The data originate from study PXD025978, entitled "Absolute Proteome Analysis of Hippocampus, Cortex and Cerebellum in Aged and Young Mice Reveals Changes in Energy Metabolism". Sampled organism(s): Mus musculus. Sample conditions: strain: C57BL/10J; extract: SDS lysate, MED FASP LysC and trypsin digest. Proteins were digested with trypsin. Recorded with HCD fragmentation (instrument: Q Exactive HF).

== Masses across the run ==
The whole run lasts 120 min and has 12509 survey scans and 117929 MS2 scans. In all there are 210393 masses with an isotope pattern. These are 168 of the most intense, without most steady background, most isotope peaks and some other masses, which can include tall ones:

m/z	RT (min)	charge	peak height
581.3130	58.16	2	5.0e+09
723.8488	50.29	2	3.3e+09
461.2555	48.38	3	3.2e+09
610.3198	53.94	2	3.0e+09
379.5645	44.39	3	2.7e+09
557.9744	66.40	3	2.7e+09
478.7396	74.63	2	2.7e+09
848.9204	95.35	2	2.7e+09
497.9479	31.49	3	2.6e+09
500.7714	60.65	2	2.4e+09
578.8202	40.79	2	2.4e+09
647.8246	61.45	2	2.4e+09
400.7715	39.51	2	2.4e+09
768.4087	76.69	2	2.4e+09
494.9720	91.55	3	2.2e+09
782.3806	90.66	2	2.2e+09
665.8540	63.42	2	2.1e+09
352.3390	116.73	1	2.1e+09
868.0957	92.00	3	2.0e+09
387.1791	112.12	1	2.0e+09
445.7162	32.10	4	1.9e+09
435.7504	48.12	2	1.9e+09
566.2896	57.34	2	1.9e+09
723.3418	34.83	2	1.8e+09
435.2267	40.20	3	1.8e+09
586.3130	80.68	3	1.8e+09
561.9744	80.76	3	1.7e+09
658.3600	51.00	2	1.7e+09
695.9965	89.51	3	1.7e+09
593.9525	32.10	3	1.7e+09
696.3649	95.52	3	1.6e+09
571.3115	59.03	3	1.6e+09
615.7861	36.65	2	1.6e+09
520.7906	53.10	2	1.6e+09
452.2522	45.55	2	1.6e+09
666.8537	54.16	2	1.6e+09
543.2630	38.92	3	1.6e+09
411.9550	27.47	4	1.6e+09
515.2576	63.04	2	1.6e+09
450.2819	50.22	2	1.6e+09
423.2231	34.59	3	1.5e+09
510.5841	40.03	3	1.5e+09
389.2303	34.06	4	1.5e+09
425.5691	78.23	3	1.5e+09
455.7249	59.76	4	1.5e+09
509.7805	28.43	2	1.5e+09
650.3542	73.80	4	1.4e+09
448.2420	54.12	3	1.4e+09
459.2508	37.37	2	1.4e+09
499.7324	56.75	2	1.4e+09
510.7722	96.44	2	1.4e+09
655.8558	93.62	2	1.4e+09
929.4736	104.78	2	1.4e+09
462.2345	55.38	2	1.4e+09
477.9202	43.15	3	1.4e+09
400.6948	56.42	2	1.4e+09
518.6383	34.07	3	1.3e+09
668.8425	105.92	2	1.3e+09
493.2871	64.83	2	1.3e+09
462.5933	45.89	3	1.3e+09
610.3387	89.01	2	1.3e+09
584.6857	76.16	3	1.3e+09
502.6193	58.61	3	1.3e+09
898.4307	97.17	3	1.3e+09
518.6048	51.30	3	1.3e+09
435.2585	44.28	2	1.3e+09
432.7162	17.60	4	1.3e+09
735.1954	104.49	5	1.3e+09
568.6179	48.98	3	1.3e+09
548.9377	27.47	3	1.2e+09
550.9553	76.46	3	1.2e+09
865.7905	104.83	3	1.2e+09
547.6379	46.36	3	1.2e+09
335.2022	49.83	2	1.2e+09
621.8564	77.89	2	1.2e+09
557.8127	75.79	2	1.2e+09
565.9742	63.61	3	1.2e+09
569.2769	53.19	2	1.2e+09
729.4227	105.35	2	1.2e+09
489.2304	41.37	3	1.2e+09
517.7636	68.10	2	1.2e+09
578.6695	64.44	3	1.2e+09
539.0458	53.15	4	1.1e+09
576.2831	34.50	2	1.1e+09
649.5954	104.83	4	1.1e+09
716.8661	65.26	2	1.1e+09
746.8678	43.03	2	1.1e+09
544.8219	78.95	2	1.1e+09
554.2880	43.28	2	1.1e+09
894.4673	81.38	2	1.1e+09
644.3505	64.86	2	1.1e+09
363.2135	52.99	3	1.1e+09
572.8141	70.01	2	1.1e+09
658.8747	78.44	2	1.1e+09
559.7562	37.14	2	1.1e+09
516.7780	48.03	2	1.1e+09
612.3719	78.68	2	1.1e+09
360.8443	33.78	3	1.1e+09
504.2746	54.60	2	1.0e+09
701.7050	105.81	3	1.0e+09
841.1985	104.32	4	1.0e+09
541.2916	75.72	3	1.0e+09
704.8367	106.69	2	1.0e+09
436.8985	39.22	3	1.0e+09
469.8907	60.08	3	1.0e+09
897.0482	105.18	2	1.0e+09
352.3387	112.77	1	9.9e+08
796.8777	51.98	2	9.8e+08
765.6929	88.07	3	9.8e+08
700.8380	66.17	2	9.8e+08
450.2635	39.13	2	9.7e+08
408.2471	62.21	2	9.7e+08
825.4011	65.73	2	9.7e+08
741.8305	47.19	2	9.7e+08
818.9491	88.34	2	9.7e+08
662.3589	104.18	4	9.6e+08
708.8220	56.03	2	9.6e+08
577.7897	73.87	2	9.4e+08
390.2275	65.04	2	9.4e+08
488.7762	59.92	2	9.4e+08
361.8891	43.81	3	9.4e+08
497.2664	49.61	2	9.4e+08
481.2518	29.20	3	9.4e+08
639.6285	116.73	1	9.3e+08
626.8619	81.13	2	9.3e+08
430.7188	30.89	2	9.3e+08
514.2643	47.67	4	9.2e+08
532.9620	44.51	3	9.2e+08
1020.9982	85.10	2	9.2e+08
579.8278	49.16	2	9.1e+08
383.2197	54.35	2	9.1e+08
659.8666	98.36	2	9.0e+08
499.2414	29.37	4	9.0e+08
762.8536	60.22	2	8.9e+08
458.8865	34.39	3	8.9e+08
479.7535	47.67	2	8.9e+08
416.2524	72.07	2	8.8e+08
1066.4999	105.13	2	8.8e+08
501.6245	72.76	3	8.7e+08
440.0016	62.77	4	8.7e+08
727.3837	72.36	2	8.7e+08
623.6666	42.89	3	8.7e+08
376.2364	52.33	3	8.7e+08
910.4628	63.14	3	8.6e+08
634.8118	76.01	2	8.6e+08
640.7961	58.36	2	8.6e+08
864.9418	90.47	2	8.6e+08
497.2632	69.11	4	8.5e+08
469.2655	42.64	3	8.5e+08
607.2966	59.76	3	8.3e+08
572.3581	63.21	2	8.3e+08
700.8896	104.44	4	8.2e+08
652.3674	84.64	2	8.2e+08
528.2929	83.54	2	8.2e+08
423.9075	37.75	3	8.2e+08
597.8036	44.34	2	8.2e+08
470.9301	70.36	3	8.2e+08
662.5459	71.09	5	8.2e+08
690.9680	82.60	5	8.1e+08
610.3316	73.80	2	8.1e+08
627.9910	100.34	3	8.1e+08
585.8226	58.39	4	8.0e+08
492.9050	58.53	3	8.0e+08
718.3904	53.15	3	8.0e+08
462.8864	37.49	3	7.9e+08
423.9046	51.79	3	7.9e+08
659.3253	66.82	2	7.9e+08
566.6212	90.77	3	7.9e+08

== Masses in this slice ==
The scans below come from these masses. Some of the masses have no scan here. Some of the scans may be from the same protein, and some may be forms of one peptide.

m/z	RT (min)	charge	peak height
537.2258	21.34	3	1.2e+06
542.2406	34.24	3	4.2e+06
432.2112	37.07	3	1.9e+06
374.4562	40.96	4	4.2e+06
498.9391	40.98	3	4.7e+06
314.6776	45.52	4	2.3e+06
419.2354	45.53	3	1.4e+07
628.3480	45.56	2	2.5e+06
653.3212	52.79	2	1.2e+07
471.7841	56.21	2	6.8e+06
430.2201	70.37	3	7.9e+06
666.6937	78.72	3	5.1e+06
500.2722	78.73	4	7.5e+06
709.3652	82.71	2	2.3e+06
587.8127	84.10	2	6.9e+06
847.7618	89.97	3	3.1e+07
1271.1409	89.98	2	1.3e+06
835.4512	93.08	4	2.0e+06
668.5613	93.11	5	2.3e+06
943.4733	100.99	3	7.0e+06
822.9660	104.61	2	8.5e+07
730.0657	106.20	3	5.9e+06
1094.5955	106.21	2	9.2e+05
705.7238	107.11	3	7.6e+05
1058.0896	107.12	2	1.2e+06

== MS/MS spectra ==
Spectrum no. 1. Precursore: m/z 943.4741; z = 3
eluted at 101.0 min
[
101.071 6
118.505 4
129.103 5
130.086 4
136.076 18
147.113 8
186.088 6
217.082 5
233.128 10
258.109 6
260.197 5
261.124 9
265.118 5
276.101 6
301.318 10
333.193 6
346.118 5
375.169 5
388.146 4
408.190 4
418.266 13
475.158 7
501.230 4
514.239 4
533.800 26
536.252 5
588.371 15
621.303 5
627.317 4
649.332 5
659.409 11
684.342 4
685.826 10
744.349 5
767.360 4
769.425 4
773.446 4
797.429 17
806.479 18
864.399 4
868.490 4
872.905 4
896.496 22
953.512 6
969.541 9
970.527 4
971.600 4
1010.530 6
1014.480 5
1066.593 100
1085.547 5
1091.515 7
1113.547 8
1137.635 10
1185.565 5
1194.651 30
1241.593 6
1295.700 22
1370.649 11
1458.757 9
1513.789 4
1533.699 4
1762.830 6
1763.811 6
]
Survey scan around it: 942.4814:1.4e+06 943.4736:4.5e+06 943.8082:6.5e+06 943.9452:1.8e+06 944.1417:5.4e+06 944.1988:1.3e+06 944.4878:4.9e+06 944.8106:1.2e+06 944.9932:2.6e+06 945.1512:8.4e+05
Interpretation: GQDGRIGIVGGCQEYTGAPYFAGISALK
Probability correct: 99%
Explained peaks:
| m/z | ion |
|---|---|
| 101.071 | imm(Q) |
| 129.103 | y1-18 |
| 130.086 | y1-17 |
| 136.076 | imm(Y) |
| 147.113 | y1 |
| 186.088 | b2 |
| 233.128 | int PY-28 |
| 258.109 | int QE |
| 260.197 | y2 |
| 261.124 | int PY |
| 265.118 | int YT |
| 346.118 | int GGCQ |
| 408.190 | int PYF |
| 418.266 | y4 |
| 514.239 | b5 |
| 533.800 | y10^2+ |
| 536.252 | int PYFAG |
| 588.371 | y6 |
| 621.303 | b13^2+ |
| 627.317 | b6 |
| 649.332 | int PYFAGI |
| 659.409 | y7 |
| 684.342 | b7 |
| 685.826 | b14^2+ |
| 767.360 | b15^2+ |
| 797.429 | b8 |
| 806.479 | y8 |
| 872.905 | b18-18^2+ |
| 896.496 | b9 |
| 953.512 | b10 |
| 969.541 | y9 |
| 1010.530 | b11 |
| 1066.593 | y10 |
| 1085.547 | a12 |
| 1113.547 | b12 |
| 1137.635 | y11 |
| 1194.651 | y12 |
| 1295.700 | y13 |
| 1370.649 | b14 |
| 1458.757 | y14 |
| 1533.699 | b15 |
| 1762.830 | b18 |

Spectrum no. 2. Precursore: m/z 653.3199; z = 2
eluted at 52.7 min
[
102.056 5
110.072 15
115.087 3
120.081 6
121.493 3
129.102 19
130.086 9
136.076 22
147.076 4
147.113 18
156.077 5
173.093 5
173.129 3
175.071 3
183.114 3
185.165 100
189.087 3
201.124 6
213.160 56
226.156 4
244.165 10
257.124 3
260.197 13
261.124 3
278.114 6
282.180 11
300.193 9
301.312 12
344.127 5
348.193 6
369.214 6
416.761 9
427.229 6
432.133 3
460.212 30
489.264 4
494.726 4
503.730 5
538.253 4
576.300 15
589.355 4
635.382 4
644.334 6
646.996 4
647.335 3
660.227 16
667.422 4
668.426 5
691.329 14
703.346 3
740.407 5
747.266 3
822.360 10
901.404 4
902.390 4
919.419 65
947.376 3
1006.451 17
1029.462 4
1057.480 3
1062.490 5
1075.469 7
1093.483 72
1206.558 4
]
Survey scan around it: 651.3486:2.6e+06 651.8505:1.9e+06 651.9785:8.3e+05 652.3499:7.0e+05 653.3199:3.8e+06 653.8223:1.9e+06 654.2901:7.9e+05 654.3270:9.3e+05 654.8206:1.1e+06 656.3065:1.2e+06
Interpretation: VLSSPMDSNDLK
Probability correct: 99%
Explained peaks:
| m/z | ion |
|---|---|
| 129.102 | y1-18 |
| 130.086 | y1-17 |
| 147.076 | int SS-28 |
| 147.113 | y1 |
| 173.129 | int LS-28 |
| 175.071 | int SS |
| 183.114 | int LS-18 |
| 185.165 | a2 |
| 201.124 | int LS |
| 213.160 | b2 |
| 260.197 | y2 |
| 282.180 | b3-18 |
| 300.193 | b3 |
| 344.127 | int PMD |
| 369.214 | b4-18 |
| 432.133 | int DSND |
| 460.212 | y8^2+ |
| 489.264 | y4 |
| 494.726 | y9-18^2+ |
| 503.730 | y9^2+ |
| 576.300 | y5 |
| 660.227 | int PMDSND |
| 691.329 | y6 |
| 822.360 | y7 |
| 901.404 | y8-18 |
| 902.390 | y8-17 |
| 919.419 | y8 |
| 1006.451 | y9 |
| 1075.469 | y10-18 |
| 1093.483 | y10 |
| 1206.558 | y11 |

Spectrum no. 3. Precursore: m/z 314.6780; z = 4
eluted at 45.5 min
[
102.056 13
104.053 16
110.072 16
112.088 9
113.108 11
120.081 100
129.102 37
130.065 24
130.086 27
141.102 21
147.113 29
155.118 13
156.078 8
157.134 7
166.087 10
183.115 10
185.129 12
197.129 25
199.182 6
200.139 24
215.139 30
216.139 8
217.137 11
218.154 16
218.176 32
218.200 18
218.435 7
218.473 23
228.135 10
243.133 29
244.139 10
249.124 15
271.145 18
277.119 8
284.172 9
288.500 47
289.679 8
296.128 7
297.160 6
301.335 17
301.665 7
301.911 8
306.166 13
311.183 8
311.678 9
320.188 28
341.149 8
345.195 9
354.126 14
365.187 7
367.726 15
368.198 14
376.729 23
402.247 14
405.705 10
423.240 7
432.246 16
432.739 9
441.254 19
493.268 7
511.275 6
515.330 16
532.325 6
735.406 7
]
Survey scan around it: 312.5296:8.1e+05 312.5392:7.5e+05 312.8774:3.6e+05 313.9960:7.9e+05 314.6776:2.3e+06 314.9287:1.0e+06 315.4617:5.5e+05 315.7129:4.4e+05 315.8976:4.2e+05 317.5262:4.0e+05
Interpretation: NLFELARQHK
Probability correct: 99%
Explained peaks:
| m/z | ion |
|---|---|
| 102.056 | imm(E) |
| 110.072 | imm(H) |
| 112.088 | imm(R-17) |
| 120.081 | imm(F) |
| 129.102 | y1-18 |
| 130.086 | y1-17 |
| 147.113 | y1 |
| 200.139 | a2 |
| 228.135 | b2 |
| 284.172 | y2 |
| 311.678 | y5-17^2+ |
| 320.188 | y5^2+ |
| 376.729 | y6^2+ |
| 432.246 | y7-18^2+ |
| 432.739 | y7-17^2+ |
| 441.254 | y7^2+ |

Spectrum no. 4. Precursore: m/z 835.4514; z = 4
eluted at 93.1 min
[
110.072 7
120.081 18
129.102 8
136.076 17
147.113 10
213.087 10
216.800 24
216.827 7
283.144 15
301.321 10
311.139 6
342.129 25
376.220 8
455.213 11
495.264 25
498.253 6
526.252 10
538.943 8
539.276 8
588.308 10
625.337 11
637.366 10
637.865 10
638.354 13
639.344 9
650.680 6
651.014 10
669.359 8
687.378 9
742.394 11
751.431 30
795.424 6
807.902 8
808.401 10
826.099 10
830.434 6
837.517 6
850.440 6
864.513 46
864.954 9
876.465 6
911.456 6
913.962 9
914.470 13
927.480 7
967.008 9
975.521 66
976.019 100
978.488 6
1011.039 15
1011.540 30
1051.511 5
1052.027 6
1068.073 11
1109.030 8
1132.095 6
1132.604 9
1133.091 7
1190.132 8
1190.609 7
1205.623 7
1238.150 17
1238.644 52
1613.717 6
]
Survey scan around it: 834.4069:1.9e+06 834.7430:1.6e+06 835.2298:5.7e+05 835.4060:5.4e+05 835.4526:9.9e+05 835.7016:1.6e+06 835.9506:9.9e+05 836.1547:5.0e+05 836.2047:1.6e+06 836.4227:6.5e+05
Interpretation: GRPVPMLIPDELAPTYSLDTRSELPSSRLK
Probability correct: 90%
Explained peaks:
| m/z | ion |
|---|---|
| 129.102 | y1-18 |
| 136.076 | imm(Y) |
| 147.113 | y1 |
| 213.087 | int PD |
| 342.129 | int PDE |
| 376.220 | b7^2+ |
| 455.213 | int IPDE |
| 526.252 | int PDELA |
| 637.366 | y11^2+ |
| 637.865 | y11^2+ isotope |
| 638.354 | b6 |
| 650.680 | y17^3+ |
| 651.014 | y17^3+ isotope |
| 751.431 | b7 |
| 864.513 | b8 |
| 876.465 | y15^2+ |
| 967.008 | b18-18^2+ |
| 975.521 | y17^2+ |
| 976.019 | b18^2+ |
| 1011.039 | y18^2+ |
| 1011.540 | y18^2+ isotope |
| 1132.095 | y20^2+ |
| 1132.604 | y20^2+ isotope |
| 1205.623 | b11 |
| 1238.150 | y22^2+ |

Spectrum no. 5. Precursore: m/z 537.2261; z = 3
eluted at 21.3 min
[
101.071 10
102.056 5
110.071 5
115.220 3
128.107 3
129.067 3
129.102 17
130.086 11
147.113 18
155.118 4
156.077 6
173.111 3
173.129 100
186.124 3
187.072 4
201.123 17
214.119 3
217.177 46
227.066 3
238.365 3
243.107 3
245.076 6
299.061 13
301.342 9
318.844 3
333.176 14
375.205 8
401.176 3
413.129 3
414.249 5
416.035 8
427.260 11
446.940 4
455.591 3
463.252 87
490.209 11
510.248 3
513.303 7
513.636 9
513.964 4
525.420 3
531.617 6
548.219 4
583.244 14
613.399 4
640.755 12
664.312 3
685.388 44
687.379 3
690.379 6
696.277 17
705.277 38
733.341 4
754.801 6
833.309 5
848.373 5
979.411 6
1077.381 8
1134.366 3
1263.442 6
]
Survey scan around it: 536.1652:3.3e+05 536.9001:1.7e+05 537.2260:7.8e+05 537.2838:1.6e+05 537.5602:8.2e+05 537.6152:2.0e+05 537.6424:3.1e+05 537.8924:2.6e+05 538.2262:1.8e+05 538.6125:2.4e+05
Interpretation: TVEDADMDREDGEK
Probability correct: 99%
Explained peaks:
| m/z | ion |
|---|---|
| 102.056 | imm(E) |
| 129.102 | y1-18 |
| 130.086 | y1-17 |
| 147.113 | y1 |
| 173.129 | a2 |
| 187.072 | int DA |
| 201.123 | b2 |
| 227.066 | int ED-18 |
| 245.076 | int ED |
| 333.176 | y3 |
| 401.176 | int DRE |
| 490.209 | y8^2+ |
| 583.244 | y10^2+ |
| 640.755 | y11^2+ |
| 696.277 | y12-18^2+ |
| 705.277 | y12^2+ |
| 733.341 | y6 |
| 848.373 | y7 |
| 979.411 | y8 |

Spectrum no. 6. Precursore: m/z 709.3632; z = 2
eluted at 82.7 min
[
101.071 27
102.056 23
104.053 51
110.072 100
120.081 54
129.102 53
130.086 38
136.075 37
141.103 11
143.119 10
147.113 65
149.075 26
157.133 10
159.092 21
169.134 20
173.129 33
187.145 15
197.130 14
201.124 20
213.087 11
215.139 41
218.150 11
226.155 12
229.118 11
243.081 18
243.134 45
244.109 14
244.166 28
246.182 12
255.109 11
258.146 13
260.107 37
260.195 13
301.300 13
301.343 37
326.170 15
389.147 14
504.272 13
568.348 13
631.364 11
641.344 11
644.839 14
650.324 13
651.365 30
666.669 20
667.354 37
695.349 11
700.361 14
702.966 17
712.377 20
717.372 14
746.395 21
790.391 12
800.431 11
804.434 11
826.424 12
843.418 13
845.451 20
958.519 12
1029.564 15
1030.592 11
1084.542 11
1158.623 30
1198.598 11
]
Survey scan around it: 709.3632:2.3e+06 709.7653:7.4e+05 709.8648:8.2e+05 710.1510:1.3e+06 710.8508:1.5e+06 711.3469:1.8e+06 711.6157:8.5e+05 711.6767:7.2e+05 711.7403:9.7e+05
Interpretation: MQEALVDLELEK
Probability correct: 99%
Explained peaks:
| m/z | ion |
|---|---|
| 101.071 | imm(Q) |
| 102.056 | imm(E) |
| 104.053 | imm(M) |
| 129.102 | y1-18 |
| 130.086 | y1-17 |
| 147.113 | y1 |
| 243.081 | b2-17 |
| 258.146 | y2-18 |
| 260.107 | b2 |
| 389.147 | b3 |
| 631.364 | y5 |
| 700.361 | prec-18^2+ |
| 746.395 | y6 |
| 845.451 | y7 |
| 1029.564 | y9 |
| 1158.623 | y10 |

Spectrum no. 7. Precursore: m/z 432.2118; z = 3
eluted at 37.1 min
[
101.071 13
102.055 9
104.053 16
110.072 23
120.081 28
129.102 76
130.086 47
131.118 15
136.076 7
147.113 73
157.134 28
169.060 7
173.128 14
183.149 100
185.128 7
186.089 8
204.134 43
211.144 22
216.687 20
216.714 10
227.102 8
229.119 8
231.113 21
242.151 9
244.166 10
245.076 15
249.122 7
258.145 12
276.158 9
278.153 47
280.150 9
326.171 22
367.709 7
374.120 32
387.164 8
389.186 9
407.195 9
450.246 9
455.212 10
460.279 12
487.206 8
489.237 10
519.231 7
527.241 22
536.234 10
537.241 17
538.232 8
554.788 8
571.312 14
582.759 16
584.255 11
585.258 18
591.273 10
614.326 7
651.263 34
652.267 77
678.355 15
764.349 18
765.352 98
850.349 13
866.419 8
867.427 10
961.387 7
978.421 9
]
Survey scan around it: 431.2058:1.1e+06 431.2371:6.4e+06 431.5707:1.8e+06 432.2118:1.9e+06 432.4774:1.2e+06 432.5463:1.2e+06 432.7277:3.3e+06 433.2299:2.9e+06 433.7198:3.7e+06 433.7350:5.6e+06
Interpretation: IQFDRAMNDGK
Probability correct: 90%
Explained peaks:
| m/z | ion |
|---|---|
| 101.071 | imm(Q) |
| 104.053 | imm(M) |
| 120.081 | imm(F) |
| 129.102 | y1-18 |
| 130.086 | y1-17 |
| 147.113 | y1 |
| 204.134 | y2 |
| 242.151 | b2 |
| 527.241 | y9^2+ |
| 537.241 | b9-18^2+ |
| 582.759 | y10-17^2+ |
| 591.273 | y10^2+ |
Likely co-fragmented peptide: LDPEEMK [z=2] - b2 229.119, y2 278.153, b3 326.171, y3 407.195, b4 455.212, b5 584.255

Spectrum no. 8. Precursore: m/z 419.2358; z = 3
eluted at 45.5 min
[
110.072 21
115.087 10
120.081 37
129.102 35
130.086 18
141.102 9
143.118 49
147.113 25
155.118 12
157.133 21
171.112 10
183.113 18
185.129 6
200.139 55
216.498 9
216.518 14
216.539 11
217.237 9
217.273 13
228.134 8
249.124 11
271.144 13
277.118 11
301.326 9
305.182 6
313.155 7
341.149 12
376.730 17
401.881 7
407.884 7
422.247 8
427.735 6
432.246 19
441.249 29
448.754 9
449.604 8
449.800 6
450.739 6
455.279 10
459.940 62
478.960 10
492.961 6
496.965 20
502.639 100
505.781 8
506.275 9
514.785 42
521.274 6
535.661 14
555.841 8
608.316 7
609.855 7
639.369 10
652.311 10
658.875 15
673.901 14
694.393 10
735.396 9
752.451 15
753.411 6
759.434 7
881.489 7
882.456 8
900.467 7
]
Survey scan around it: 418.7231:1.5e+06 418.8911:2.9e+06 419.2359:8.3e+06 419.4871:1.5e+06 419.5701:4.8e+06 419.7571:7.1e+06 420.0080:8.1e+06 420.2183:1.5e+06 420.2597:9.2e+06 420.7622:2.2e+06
Same neutral mass as scan 3, in a different charge state and at about the same time. The peaks in common include that scan's b2, y1, y6^2+ and y7^2+.
Interpretation: NLFELARQHK
Probability correct: 99%
Explained peaks:
| m/z | ion |
|---|---|
| 110.072 | imm(H) |
| 120.081 | imm(F) |
| 129.102 | y1-18 |
| 130.086 | y1-17 |
| 147.113 | y1 |
| 200.139 | a2 |
| 228.134 | b2 |
| 376.730 | y6^2+ |
| 432.246 | y7-18^2+ |
| 441.249 | y7^2+ |
| 505.781 | y8-18^2+ |
| 506.275 | y8-17^2+ |
| 514.785 | y8^2+ |
| 639.369 | y5 |
| 752.451 | y6 |
| 881.489 | y7 |

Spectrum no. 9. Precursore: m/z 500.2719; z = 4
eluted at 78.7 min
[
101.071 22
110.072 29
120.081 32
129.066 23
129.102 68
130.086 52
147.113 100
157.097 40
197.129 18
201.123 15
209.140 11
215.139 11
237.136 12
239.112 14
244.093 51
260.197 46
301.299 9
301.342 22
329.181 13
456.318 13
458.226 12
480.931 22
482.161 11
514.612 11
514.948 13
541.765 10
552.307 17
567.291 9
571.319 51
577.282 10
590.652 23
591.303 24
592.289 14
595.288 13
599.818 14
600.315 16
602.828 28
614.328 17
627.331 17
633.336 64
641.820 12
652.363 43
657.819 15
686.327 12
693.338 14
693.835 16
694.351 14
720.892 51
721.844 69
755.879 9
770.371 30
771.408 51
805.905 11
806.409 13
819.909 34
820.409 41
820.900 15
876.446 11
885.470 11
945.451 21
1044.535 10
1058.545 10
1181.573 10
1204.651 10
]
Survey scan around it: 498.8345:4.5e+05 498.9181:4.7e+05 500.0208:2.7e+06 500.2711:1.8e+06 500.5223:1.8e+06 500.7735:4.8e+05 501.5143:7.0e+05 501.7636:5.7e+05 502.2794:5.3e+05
Interpretation: VGADLTHVFCAREAAPVIK via the M+1 peak
Probability correct: 99%
Explained peaks:
| m/z | ion |
|---|---|
| 101.071 | int GA-28 |
| 110.072 | imm(H) |
| 120.081 | imm(F) |
| 129.066 | int GA |
| 129.102 | a2 |
| 130.086 | y1-17 |
| 147.113 | y1 |
| 157.097 | b2 |
| 197.129 | int PV |
| 209.140 | int HV-28 |
| 215.139 | int LT |
| 237.136 | int HV |
| 239.112 | int TH |
| 244.093 | int GAD |
| 260.197 | y2 |
| 456.318 | y4 |
| 480.931 | y13^3+ |
| 514.612 | y14^3+ |
| 514.948 | y14^3+ isotope |
| 552.307 | y15^3+ |
| 590.652 | y16^3+ |
| 602.828 | y11^2+ |
| 614.328 | y17^3+ |
| 633.336 | y18^3+ |
| 652.363 | y12^2+ |
| 694.351 | b7 |
| 720.892 | y13^2+ |
| 819.909 | b16^2+ |
| 820.409 | b16^2+ isotope |
| 885.470 | y16^2+ |
| 1204.651 | y11 |

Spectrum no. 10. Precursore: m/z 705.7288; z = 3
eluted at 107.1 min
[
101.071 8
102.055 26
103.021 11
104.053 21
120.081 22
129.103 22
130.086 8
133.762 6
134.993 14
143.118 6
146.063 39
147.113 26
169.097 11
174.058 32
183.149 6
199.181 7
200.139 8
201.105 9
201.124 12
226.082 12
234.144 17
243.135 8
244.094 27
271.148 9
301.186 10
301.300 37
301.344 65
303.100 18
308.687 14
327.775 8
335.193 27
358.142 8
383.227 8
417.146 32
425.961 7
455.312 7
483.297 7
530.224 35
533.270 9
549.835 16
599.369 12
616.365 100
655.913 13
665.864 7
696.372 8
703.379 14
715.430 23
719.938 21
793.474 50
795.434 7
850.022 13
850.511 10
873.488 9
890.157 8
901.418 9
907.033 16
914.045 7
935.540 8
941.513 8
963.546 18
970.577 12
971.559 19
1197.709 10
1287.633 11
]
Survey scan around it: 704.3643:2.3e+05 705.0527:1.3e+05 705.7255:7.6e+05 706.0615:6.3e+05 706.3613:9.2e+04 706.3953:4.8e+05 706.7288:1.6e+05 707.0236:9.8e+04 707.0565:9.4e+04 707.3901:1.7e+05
Interpretation: [+42.0106]-MENLFQLVRNIVPALTSK
Probability correct: 99%
Explained peaks:
| m/z | ion |
|---|---|
| 101.071 | imm(Q) |
| 102.055 | imm(E) |
| 104.053 | imm(M) |
| 120.081 | imm(F) |
| 129.103 | y1-18 |
| 130.086 | y1-17 |
| 146.063 | a1 |
| 147.113 | y1 |
| 169.097 | int PA |
| 174.058 | b1 |
| 226.082 | int EN-18 |
| 234.144 | y2 |
| 244.094 | int EN |
| 303.100 | b2 |
| 308.687 | y6^2+ |
| 335.193 | y3 |
| 383.227 | int PALT |
| 417.146 | b3 |
| 530.224 | b4 |
| 549.835 | y10^2+ |
| 599.369 | y11^2+ |
| 616.365 | y6 |
| 655.913 | y12^2+ |
| 715.430 | y7 |
| 719.938 | y13^2+ |
| 793.474 | y14^2+ |
| 850.022 | y15^2+ |
| 901.418 | b7-17 |
| 907.033 | y16^2+ |
| 941.513 | b16^2+ |
| 971.559 | y17^2+ |
| 1287.633 | b10 |

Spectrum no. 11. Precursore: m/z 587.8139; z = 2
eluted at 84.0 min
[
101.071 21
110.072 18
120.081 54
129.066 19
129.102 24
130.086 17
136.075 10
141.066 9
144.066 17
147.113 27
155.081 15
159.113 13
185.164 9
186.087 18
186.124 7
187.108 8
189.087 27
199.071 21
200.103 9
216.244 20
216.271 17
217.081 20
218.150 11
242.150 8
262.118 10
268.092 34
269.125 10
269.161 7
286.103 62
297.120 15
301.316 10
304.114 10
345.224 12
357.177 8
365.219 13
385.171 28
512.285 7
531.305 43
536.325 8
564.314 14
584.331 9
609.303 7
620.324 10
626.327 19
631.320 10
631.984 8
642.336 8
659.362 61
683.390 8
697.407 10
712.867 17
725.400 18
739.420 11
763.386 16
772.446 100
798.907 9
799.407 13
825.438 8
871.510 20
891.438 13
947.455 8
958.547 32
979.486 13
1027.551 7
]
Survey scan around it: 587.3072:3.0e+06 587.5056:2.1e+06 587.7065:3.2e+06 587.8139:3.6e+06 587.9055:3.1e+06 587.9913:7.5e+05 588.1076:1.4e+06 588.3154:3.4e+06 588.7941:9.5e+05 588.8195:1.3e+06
Interpretation: DTSVLQWRVA
Probability correct: 99%
Explained peaks:
| m/z | ion |
|---|---|
| 101.071 | imm(Q) |
| 159.113 | int SV-28 |
| 187.108 | int SV |
| 189.087 | a2 |
| 199.071 | b2-18 |
| 217.081 | b2 |
| 242.150 | int LQ |
| 286.103 | b3-18 |
| 304.114 | b3 |
| 345.224 | y3 |
| 385.171 | b4-18 |
| 531.305 | y4 |
| 584.331 | int LQWR |
| 642.336 | y5-17 |
| 659.362 | y5 |
| 772.446 | y6 |
| 871.510 | y7 |
| 958.547 | y8 |

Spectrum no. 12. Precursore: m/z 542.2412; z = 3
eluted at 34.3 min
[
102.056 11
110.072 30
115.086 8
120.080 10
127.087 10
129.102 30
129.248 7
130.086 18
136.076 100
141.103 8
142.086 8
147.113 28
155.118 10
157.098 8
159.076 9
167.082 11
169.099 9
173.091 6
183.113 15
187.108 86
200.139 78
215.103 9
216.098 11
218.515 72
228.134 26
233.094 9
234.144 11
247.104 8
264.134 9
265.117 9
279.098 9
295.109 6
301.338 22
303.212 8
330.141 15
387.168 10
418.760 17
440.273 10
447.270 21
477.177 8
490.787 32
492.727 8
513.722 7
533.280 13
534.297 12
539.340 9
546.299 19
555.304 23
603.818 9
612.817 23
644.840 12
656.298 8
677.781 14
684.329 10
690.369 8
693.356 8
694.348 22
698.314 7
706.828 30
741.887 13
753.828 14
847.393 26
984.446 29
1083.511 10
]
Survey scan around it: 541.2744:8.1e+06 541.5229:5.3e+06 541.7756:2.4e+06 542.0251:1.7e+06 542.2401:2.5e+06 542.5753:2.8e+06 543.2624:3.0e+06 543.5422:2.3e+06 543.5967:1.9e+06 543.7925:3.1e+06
Interpretation: unidentified

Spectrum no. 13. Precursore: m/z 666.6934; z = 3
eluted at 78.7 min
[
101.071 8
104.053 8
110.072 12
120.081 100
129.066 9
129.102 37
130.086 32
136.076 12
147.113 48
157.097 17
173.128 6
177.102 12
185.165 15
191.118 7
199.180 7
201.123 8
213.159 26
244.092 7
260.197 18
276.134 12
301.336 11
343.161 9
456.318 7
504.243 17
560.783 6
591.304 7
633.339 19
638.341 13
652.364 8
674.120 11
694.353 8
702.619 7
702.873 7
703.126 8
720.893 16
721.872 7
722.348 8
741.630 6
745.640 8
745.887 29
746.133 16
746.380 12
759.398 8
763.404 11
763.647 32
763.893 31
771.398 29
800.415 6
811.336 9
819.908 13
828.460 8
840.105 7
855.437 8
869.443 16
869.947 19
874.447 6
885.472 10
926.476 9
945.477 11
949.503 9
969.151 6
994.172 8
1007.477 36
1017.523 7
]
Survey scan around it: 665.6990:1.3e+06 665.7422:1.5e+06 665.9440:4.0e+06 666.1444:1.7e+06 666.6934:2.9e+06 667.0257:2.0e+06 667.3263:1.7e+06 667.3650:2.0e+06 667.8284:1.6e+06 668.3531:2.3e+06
Interpretation: VGADLTHVFCAREAAPVIK via the M+1 peak
Probability correct: 99%
Explained peaks:
| m/z | ion |
|---|---|
| 110.072 | imm(H) |
| 120.081 | imm(F) |
| 129.102 | a2 |
| 130.086 | y1-17 |
| 147.113 | y1 |
| 157.097 | b2 |
| 244.092 | int GAD |
| 260.197 | y2 |
| 343.161 | b4 |
| 456.318 | y4 |
| 633.339 | y18^3+ |
| 652.364 | y12^2+ |
| 694.353 | b7 |
| 720.893 | y13^2+ |
| 819.908 | b16^2+ |
| 869.443 | b17^2+ |
| 869.947 | b17^2+ isotope |
| 885.472 | y16^2+ |
| 949.503 | y18^2+ |

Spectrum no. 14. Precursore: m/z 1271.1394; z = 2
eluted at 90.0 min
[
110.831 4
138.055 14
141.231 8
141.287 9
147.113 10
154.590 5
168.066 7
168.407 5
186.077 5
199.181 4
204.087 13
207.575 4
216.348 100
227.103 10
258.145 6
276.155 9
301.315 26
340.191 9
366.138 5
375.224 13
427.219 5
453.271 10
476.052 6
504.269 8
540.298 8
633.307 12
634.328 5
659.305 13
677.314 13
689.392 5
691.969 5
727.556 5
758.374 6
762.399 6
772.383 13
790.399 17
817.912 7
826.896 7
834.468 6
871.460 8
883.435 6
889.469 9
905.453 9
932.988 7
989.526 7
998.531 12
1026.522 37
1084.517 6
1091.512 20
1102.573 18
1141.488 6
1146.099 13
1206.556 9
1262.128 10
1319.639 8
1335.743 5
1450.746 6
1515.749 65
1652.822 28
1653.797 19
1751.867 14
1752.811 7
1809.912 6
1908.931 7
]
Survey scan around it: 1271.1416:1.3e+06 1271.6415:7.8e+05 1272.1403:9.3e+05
Interpretation: SYSPELIVHPVLDSSNAVEEVEK
Probability correct: 99%
Explained peaks:
| m/z | ion |
|---|---|
| 147.113 | y1 |
| 227.103 | int PE |
| 258.145 | y2-18 |
| 276.155 | y2 |
| 375.224 | y3 |
| 427.219 | int SPEL |
| 453.271 | int PELI |
| 504.269 | y4 |
| 633.307 | y5 |
| 659.305 | b6-18 |
| 677.314 | b6 |
| 758.374 | y14^2+ |
| 762.399 | a7 |
| 772.383 | b7-18 |
| 790.399 | b7 |
| 817.912 | y15-18^2+ |
| 826.896 | y15^2+ |
| 871.460 | b8-18 |
| 889.469 | b8 |
| 905.453 | b17^2+ |
| 932.988 | y17^2+ |
| 989.526 | y18^2+ |
| 998.531 | a9 |
| 1026.522 | b9 |
| 1091.512 | y10 |
| 1102.573 | y20^2+ |
| 1146.099 | y21^2+ |
| 1206.556 | y11 |
| 1262.128 | prec-18^2+ |
| 1319.639 | y12 |
| 1335.743 | b12 |
| 1450.746 | b13 |
| 1515.749 | y14 |
| 1652.822 | y15 |
| 1751.867 | y16 |
| 1809.912 | b17 |

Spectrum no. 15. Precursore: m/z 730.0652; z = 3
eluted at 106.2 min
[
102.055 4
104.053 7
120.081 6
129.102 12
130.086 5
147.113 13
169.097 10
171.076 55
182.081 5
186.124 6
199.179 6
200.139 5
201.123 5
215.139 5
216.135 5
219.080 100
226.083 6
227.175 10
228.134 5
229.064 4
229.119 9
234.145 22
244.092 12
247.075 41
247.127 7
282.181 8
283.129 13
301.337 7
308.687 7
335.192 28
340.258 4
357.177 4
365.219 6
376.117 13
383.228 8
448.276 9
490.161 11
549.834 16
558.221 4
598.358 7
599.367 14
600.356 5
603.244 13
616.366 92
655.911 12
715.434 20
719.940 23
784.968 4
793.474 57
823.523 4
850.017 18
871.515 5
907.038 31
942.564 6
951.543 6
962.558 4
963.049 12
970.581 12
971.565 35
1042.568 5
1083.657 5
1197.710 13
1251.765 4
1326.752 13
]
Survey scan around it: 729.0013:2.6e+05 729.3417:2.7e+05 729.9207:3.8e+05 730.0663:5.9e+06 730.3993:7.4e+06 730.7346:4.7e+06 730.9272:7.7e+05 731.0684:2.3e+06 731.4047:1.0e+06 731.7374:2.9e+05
Compared with scan 10, the neutral mass is about 73.01 Da heavier. The peaks in common include scan 10's y10^2+, y11^2+, y12^2+, y13^2+, y14^2+, y15^2+, y16^2+ and y17^2+. Shifted by that mass: that scan's b1 to 247.075 (b2 here), b2 to 376.117 (b3 here), b3 to 490.161 (b4 here), b4 to 603.244 (b5 here).
Interpretation: DMENLFQLVRNIVPALTSK
Probability correct: 99%
Explained peaks:
| m/z | ion |
|---|---|
| 102.055 | imm(E) |
| 104.053 | imm(M) |
| 120.081 | imm(F) |
| 129.102 | y1-18 |
| 130.086 | y1-17 |
| 147.113 | y1 |
| 169.097 | int PA |
| 200.139 | int NL-28 |
| 215.139 | int LT |
| 216.135 | y2-18 |
| 219.080 | a2 |
| 226.083 | int EN-18 |
| 228.134 | int NL |
| 229.064 | b2-18 |
| 234.145 | y2 |
| 244.092 | int EN |
| 247.075 | b2 |
| 282.181 | int PAL |
| 308.687 | y6^2+ |
| 335.192 | y3 |
| 357.177 | int ENL |
| 376.117 | b3 |
| 383.228 | int PALT |
| 448.276 | y4 |
| 490.161 | b4 |
| 549.834 | y10^2+ |
| 598.358 | y6-18 |
| 599.367 | y11^2+ |
| 603.244 | b5 |
| 616.366 | y6 |
| 655.911 | y12^2+ |
| 715.434 | y7 |
| 719.940 | y13^2+ |
| 784.968 | y14-17^2+ |
| 793.474 | y14^2+ |
| 850.017 | y15^2+ |
| 907.038 | y16^2+ |
| 942.564 | y9 |
| 962.558 | y17-18^2+ |
| 963.049 | y17-17^2+ |
| 971.565 | y17^2+ |

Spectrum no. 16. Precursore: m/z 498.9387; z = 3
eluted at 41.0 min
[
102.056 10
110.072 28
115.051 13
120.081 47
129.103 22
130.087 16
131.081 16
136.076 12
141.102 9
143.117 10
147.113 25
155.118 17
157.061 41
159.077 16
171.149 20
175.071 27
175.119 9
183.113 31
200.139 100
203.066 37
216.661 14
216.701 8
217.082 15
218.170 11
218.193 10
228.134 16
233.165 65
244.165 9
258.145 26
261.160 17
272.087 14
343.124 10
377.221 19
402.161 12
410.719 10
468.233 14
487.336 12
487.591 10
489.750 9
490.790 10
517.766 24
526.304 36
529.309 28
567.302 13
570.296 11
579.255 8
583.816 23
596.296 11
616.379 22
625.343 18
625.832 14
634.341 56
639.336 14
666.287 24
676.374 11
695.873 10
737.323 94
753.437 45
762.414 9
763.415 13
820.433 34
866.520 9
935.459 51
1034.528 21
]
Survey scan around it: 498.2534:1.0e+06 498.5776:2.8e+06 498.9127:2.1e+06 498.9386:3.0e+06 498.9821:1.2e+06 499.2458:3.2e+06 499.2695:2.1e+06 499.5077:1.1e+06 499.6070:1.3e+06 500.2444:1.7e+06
Interpretation: NLTDANIHELARK
Probability correct: 99%
Explained peaks:
| m/z | ion |
|---|---|
| 102.056 | imm(E) |
| 110.072 | imm(H) |
| 129.103 | y1-18 |
| 130.087 | y1-17 |
| 147.113 | y1 |
| 200.139 | a2 |
| 228.134 | b2 |
| 377.221 | y6^2+ |
| 402.161 | int TDAN |
| 487.336 | y4 |
| 490.790 | y8^2+ |
| 526.304 | y9^2+ |
| 583.816 | y10^2+ |
| 616.379 | y5 |
| 625.832 | y11-17^2+ |
| 634.341 | y11^2+ |
| 753.437 | y6 |
| 866.520 | y7 |

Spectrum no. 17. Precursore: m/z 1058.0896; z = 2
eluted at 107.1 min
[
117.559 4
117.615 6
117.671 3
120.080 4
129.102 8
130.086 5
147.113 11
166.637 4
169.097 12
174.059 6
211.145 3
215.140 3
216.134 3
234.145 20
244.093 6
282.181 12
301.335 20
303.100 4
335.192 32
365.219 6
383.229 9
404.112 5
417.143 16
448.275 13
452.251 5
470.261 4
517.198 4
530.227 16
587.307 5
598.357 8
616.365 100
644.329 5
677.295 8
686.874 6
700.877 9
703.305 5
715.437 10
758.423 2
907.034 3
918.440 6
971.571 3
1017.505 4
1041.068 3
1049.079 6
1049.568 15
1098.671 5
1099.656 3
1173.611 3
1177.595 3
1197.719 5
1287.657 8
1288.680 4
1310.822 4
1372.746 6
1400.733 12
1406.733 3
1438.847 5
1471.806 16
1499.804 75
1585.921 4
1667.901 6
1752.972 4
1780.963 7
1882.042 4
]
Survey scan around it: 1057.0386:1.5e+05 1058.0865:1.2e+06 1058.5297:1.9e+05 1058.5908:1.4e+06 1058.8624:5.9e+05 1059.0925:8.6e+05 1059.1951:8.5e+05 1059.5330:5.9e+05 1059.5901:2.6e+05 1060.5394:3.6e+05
The same neutral mass as scan 10, at another charge and at about the same time. The peaks in common include that scan's b10, y1, y2, y3, y6, y7, y16^2+ and y17^2+.
Interpretation: [+42.0106]-MENLFQLVRNIVPALTSK
Probability correct: 99%
Explained peaks:
| m/z | ion |
|---|---|
| 120.080 | imm(F) |
| 129.102 | y1-18 |
| 130.086 | y1-17 |
| 147.113 | y1 |
| 169.097 | int PA |
| 174.059 | b1 |
| 215.140 | int LT |
| 216.134 | y2-18 |
| 234.145 | y2 |
| 244.093 | int EN |
| 282.181 | int PAL |
| 303.100 | b2 |
| 335.192 | y3 |
| 383.229 | int PALT |
| 417.143 | b3 |
| 448.275 | y4 |
| 470.261 | int PALTS |
| 530.227 | b4 |
| 587.307 | b9^2+ |
| 598.357 | y6-18 |
| 616.365 | y6 |
| 644.329 | b10^2+ |
| 677.295 | b5 |
| 700.877 | b11^2+ |
| 715.437 | y7 |
| 907.034 | y16^2+ |
| 918.440 | b7 |
| 971.571 | y17^2+ |
| 1017.505 | b8 |
| 1049.079 | prec-18^2+ |
| 1049.568 | prec-17^2+ |
| 1098.671 | y10 |
| 1173.611 | b9 |
| 1197.719 | y11 |
| 1287.657 | b10 |
| 1310.822 | y12 |
| 1372.746 | a11 |
| 1400.733 | b11 |
| 1471.806 | a12 |
| 1499.804 | b12 |
| 1585.921 | y14 |
| 1667.901 | b14 |
| 1752.972 | a15 |
| 1780.963 | b15 |
| 1882.042 | b16 |

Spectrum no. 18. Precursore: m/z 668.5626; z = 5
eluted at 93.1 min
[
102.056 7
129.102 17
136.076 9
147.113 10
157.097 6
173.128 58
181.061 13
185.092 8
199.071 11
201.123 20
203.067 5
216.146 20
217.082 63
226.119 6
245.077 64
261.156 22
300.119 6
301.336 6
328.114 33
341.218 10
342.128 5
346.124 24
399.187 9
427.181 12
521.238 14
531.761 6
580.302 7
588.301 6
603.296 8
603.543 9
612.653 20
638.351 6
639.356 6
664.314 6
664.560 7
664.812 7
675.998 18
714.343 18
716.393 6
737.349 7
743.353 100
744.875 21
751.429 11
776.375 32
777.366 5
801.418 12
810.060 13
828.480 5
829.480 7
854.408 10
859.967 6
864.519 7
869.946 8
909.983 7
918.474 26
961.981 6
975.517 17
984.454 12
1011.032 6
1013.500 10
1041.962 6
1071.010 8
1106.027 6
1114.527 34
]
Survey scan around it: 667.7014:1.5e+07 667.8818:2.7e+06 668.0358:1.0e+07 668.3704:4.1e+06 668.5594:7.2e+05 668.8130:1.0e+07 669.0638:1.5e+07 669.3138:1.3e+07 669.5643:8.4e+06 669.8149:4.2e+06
Same neutral mass as scan 4, at another charge and at about the same time. The peaks in common include scan 4's b6, b7, b8, y1, y17^2+ and y18^2+.
Interpretation: GRPVPMLIPDELAPTYSLDTRSELPSSRLK
Probability correct: 60%
Explained peaks:
| m/z | ion |
|---|---|
| 102.056 | imm(E) |
| 129.102 | y1-18 |
| 136.076 | imm(Y) |
| 147.113 | y1 |
| 638.351 | b6 |
| 751.429 | b7 |
| 864.519 | b8 |
| 918.474 | y16-17^2+ |
| 975.517 | y17^2+ |
| 1011.032 | y18^2+ |

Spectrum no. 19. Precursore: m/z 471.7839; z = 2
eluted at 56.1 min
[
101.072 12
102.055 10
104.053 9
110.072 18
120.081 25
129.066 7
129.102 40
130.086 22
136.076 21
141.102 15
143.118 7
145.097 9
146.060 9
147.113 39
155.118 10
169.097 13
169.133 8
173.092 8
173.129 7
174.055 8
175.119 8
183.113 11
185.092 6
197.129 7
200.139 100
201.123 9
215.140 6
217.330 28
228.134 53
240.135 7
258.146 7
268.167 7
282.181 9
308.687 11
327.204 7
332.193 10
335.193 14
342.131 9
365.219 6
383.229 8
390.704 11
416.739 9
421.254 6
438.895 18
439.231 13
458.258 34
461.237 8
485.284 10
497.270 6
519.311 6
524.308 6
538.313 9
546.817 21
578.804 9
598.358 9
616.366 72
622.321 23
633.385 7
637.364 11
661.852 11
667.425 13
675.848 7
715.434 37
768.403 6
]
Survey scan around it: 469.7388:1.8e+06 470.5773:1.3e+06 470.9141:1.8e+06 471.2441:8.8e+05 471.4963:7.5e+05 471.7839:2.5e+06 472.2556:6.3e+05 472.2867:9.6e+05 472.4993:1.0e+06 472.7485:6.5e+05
Compared with scan 15, the neutral mass is about 1245.62 Da lighter. The peaks in common include scan 15's y1, y3, y6, y6^2+ and y7.
Interpretation: NIVPALTSK
Probability correct: 98%
Explained peaks:
| m/z | ion |
|---|---|
| 129.102 | y1-18 |
| 130.086 | y1-17 |
| 147.113 | y1 |
| 200.139 | a2 |
| 228.134 | b2 |
| 268.167 | int VPA |
| 282.181 | int PAL |
| 308.687 | y6^2+ |
| 327.204 | b3 |
| 335.193 | y3 |
| 383.229 | int PALT |
| 519.311 | y5 |
| 598.358 | y6-18 |
| 616.366 | y6 |
| 715.434 | y7 |

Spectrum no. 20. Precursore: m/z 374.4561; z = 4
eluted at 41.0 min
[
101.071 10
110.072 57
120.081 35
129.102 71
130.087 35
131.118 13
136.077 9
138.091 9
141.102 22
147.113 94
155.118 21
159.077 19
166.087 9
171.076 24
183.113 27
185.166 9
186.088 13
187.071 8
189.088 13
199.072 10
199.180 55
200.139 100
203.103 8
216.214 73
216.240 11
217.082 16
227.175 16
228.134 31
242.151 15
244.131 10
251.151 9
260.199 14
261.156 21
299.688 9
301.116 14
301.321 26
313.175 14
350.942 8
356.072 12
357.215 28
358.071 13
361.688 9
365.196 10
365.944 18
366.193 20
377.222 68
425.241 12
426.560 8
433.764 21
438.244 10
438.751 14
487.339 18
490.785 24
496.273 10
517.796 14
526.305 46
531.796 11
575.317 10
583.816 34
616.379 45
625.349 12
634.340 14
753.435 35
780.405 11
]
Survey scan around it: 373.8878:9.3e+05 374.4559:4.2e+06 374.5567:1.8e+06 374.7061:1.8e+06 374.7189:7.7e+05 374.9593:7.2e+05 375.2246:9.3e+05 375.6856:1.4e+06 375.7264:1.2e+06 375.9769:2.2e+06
Same neutral mass as scan 16, in a different charge state and at about the same time. The peaks in common include that scan's y4, y5, y6, y6^2+, y8^2+, y9^2+, y10^2+ and y11^2+.
Interpretation: NLTDANIHELARK
Probability correct: 99%
Explained peaks:
| m/z | ion |
|---|---|
| 110.072 | imm(H) |
| 129.102 | y1-18 |
| 130.087 | y1-17 |
| 147.113 | y1 |
| 159.077 | int DA-28 |
| 186.088 | int AN |
| 187.071 | int DA |
| 189.088 | int TD-28 |
| 199.072 | int TD-18 |
| 200.139 | a2 |
| 217.082 | int TD |
| 228.134 | b2 |
| 251.151 | int IH |
| 299.688 | y5-18^2+ |
| 301.116 | int DAN |
| 377.222 | y6^2+ |
| 433.764 | y7^2+ |
| 487.339 | y4 |
| 490.785 | y8^2+ |
| 517.796 | y9-17^2+ |
| 526.305 | y9^2+ |
| 583.816 | y10^2+ |
| 616.379 | y5 |
| 634.340 | y11^2+ |
| 753.435 | y6 |

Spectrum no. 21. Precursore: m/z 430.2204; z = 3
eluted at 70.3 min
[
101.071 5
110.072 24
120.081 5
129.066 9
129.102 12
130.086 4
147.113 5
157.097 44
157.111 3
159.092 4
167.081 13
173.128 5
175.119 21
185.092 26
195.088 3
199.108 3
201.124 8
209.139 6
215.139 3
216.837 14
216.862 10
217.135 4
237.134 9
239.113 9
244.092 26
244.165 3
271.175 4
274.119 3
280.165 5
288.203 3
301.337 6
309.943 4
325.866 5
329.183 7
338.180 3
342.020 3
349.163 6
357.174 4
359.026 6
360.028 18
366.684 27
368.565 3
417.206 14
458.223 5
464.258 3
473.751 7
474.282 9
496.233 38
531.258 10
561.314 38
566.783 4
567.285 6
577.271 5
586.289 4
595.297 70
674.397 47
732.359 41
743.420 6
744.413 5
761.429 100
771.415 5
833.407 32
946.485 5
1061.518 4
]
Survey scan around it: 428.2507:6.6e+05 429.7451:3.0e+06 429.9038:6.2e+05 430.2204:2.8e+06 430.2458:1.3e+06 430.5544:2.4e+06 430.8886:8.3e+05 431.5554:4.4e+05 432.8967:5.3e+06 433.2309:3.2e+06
Interpretation: VGADLTHVFCAR
Probability correct: 99%
Explained peaks:
| m/z | ion |
|---|---|
| 101.071 | int GA-28 |
| 110.072 | imm(H) |
| 120.081 | imm(F) |
| 129.066 | int GA |
| 129.102 | a2 |
| 157.097 | b2 |
| 175.119 | y1 |
| 209.139 | int HV-28 |
| 215.139 | int LT |
| 237.134 | int HV |
| 239.113 | int TH |
| 244.092 | int GAD |
| 338.180 | int THV |
| 349.163 | y3 |
| 357.174 | int GADL |
| 366.684 | y6^2+ |
| 417.206 | y7^2+ |
| 473.751 | y8^2+ |
| 496.233 | y4 |
| 531.258 | y9^2+ |
| 566.783 | y10^2+ |
| 586.289 | y11-18^2+ |
| 595.297 | y5 |
| 732.359 | y6 |
| 833.407 | y7 |
| 946.485 | y8 |
| 1061.518 | y9 |

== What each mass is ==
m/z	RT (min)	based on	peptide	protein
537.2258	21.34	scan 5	TVEDADMDREDGEK	Anapc5
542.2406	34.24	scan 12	unknown	-
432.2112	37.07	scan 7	IQFDRAMNDGK	Anapc5
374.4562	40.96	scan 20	NLTDANIHELARK	Vps4a
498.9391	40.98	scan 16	NLTDANIHELARK	Vps4a
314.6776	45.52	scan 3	NLFELARQHK	Vps4a
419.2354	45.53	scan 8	NLFELARQHK	Vps4a
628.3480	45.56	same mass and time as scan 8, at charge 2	NLFELARQHK	Vps4a
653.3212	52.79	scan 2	VLSSPMDSNDLK	Naxd
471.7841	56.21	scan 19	NIVPALTSK	Naxd
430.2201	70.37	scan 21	VGADLTHVFCAR	Naxd
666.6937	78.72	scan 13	VGADLTHVFCAREAAPVIK via the M+1 peak	Naxd
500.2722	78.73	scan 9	VGADLTHVFCAREAAPVIK via the M+1 peak	Naxd
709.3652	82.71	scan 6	MQEALVDLELEK	Mad1l1
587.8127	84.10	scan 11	DTSVLQWRVA	Eml2
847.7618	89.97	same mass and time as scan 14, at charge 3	SYSPELIVHPVLDSSNAVEEVEK	Naxd
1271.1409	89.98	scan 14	SYSPELIVHPVLDSSNAVEEVEK	Naxd
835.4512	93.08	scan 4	GRPVPMLIPDELAPTYSLDTRSELPSSRLK	Eml2
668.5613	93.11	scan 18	GRPVPMLIPDELAPTYSLDTRSELPSSRLK (uncertain)	Eml2, if the peptide is right
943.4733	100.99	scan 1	GQDGRIGIVGGCQEYTGAPYFAGISALK	Naxd
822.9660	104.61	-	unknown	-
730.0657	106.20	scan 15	DMENLFQLVRNIVPALTSK	Naxd
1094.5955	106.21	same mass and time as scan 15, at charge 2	DMENLFQLVRNIVPALTSK	Naxd
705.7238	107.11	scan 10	[+42.0106]-MENLFQLVRNIVPALTSK	Naxd
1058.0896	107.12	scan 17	[+42.0106]-MENLFQLVRNIVPALTSK	Naxd

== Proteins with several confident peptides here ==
- Scans 1, 2, 9, 10, 13, 14, 15, 17, 19 and 21: 8 peptides of ATP-dependent (S)-NAD(P)H-hydrate dehydratase (Naxd, Q9CZ42). These scans cover residues 45-63, 67-136 and 213-224 of its 343 residues.
- Scans 3, 8, 16 and 20: 2 peptides of Vacuolar protein sorting-associated protein 4A (Vps4a, Q8VEJ9). These scans cover residues 211-220 and 313-325 of its 437 residues.
- Scans 4 and 11: 2 peptides of Echinoderm microtubule-associated protein-like 2 (Eml2, Q7TNG5). These scans cover residues 27-56 and 640-649 of its 649 residues. Scan 18 may belong here too.
- Scans 5 and 7: 2 peptides of Anaphase-promoting complex subunit 5 (Anapc5, Q8BTZ4). These scans cover residues 157-170 and 499-509 of its 740 residues.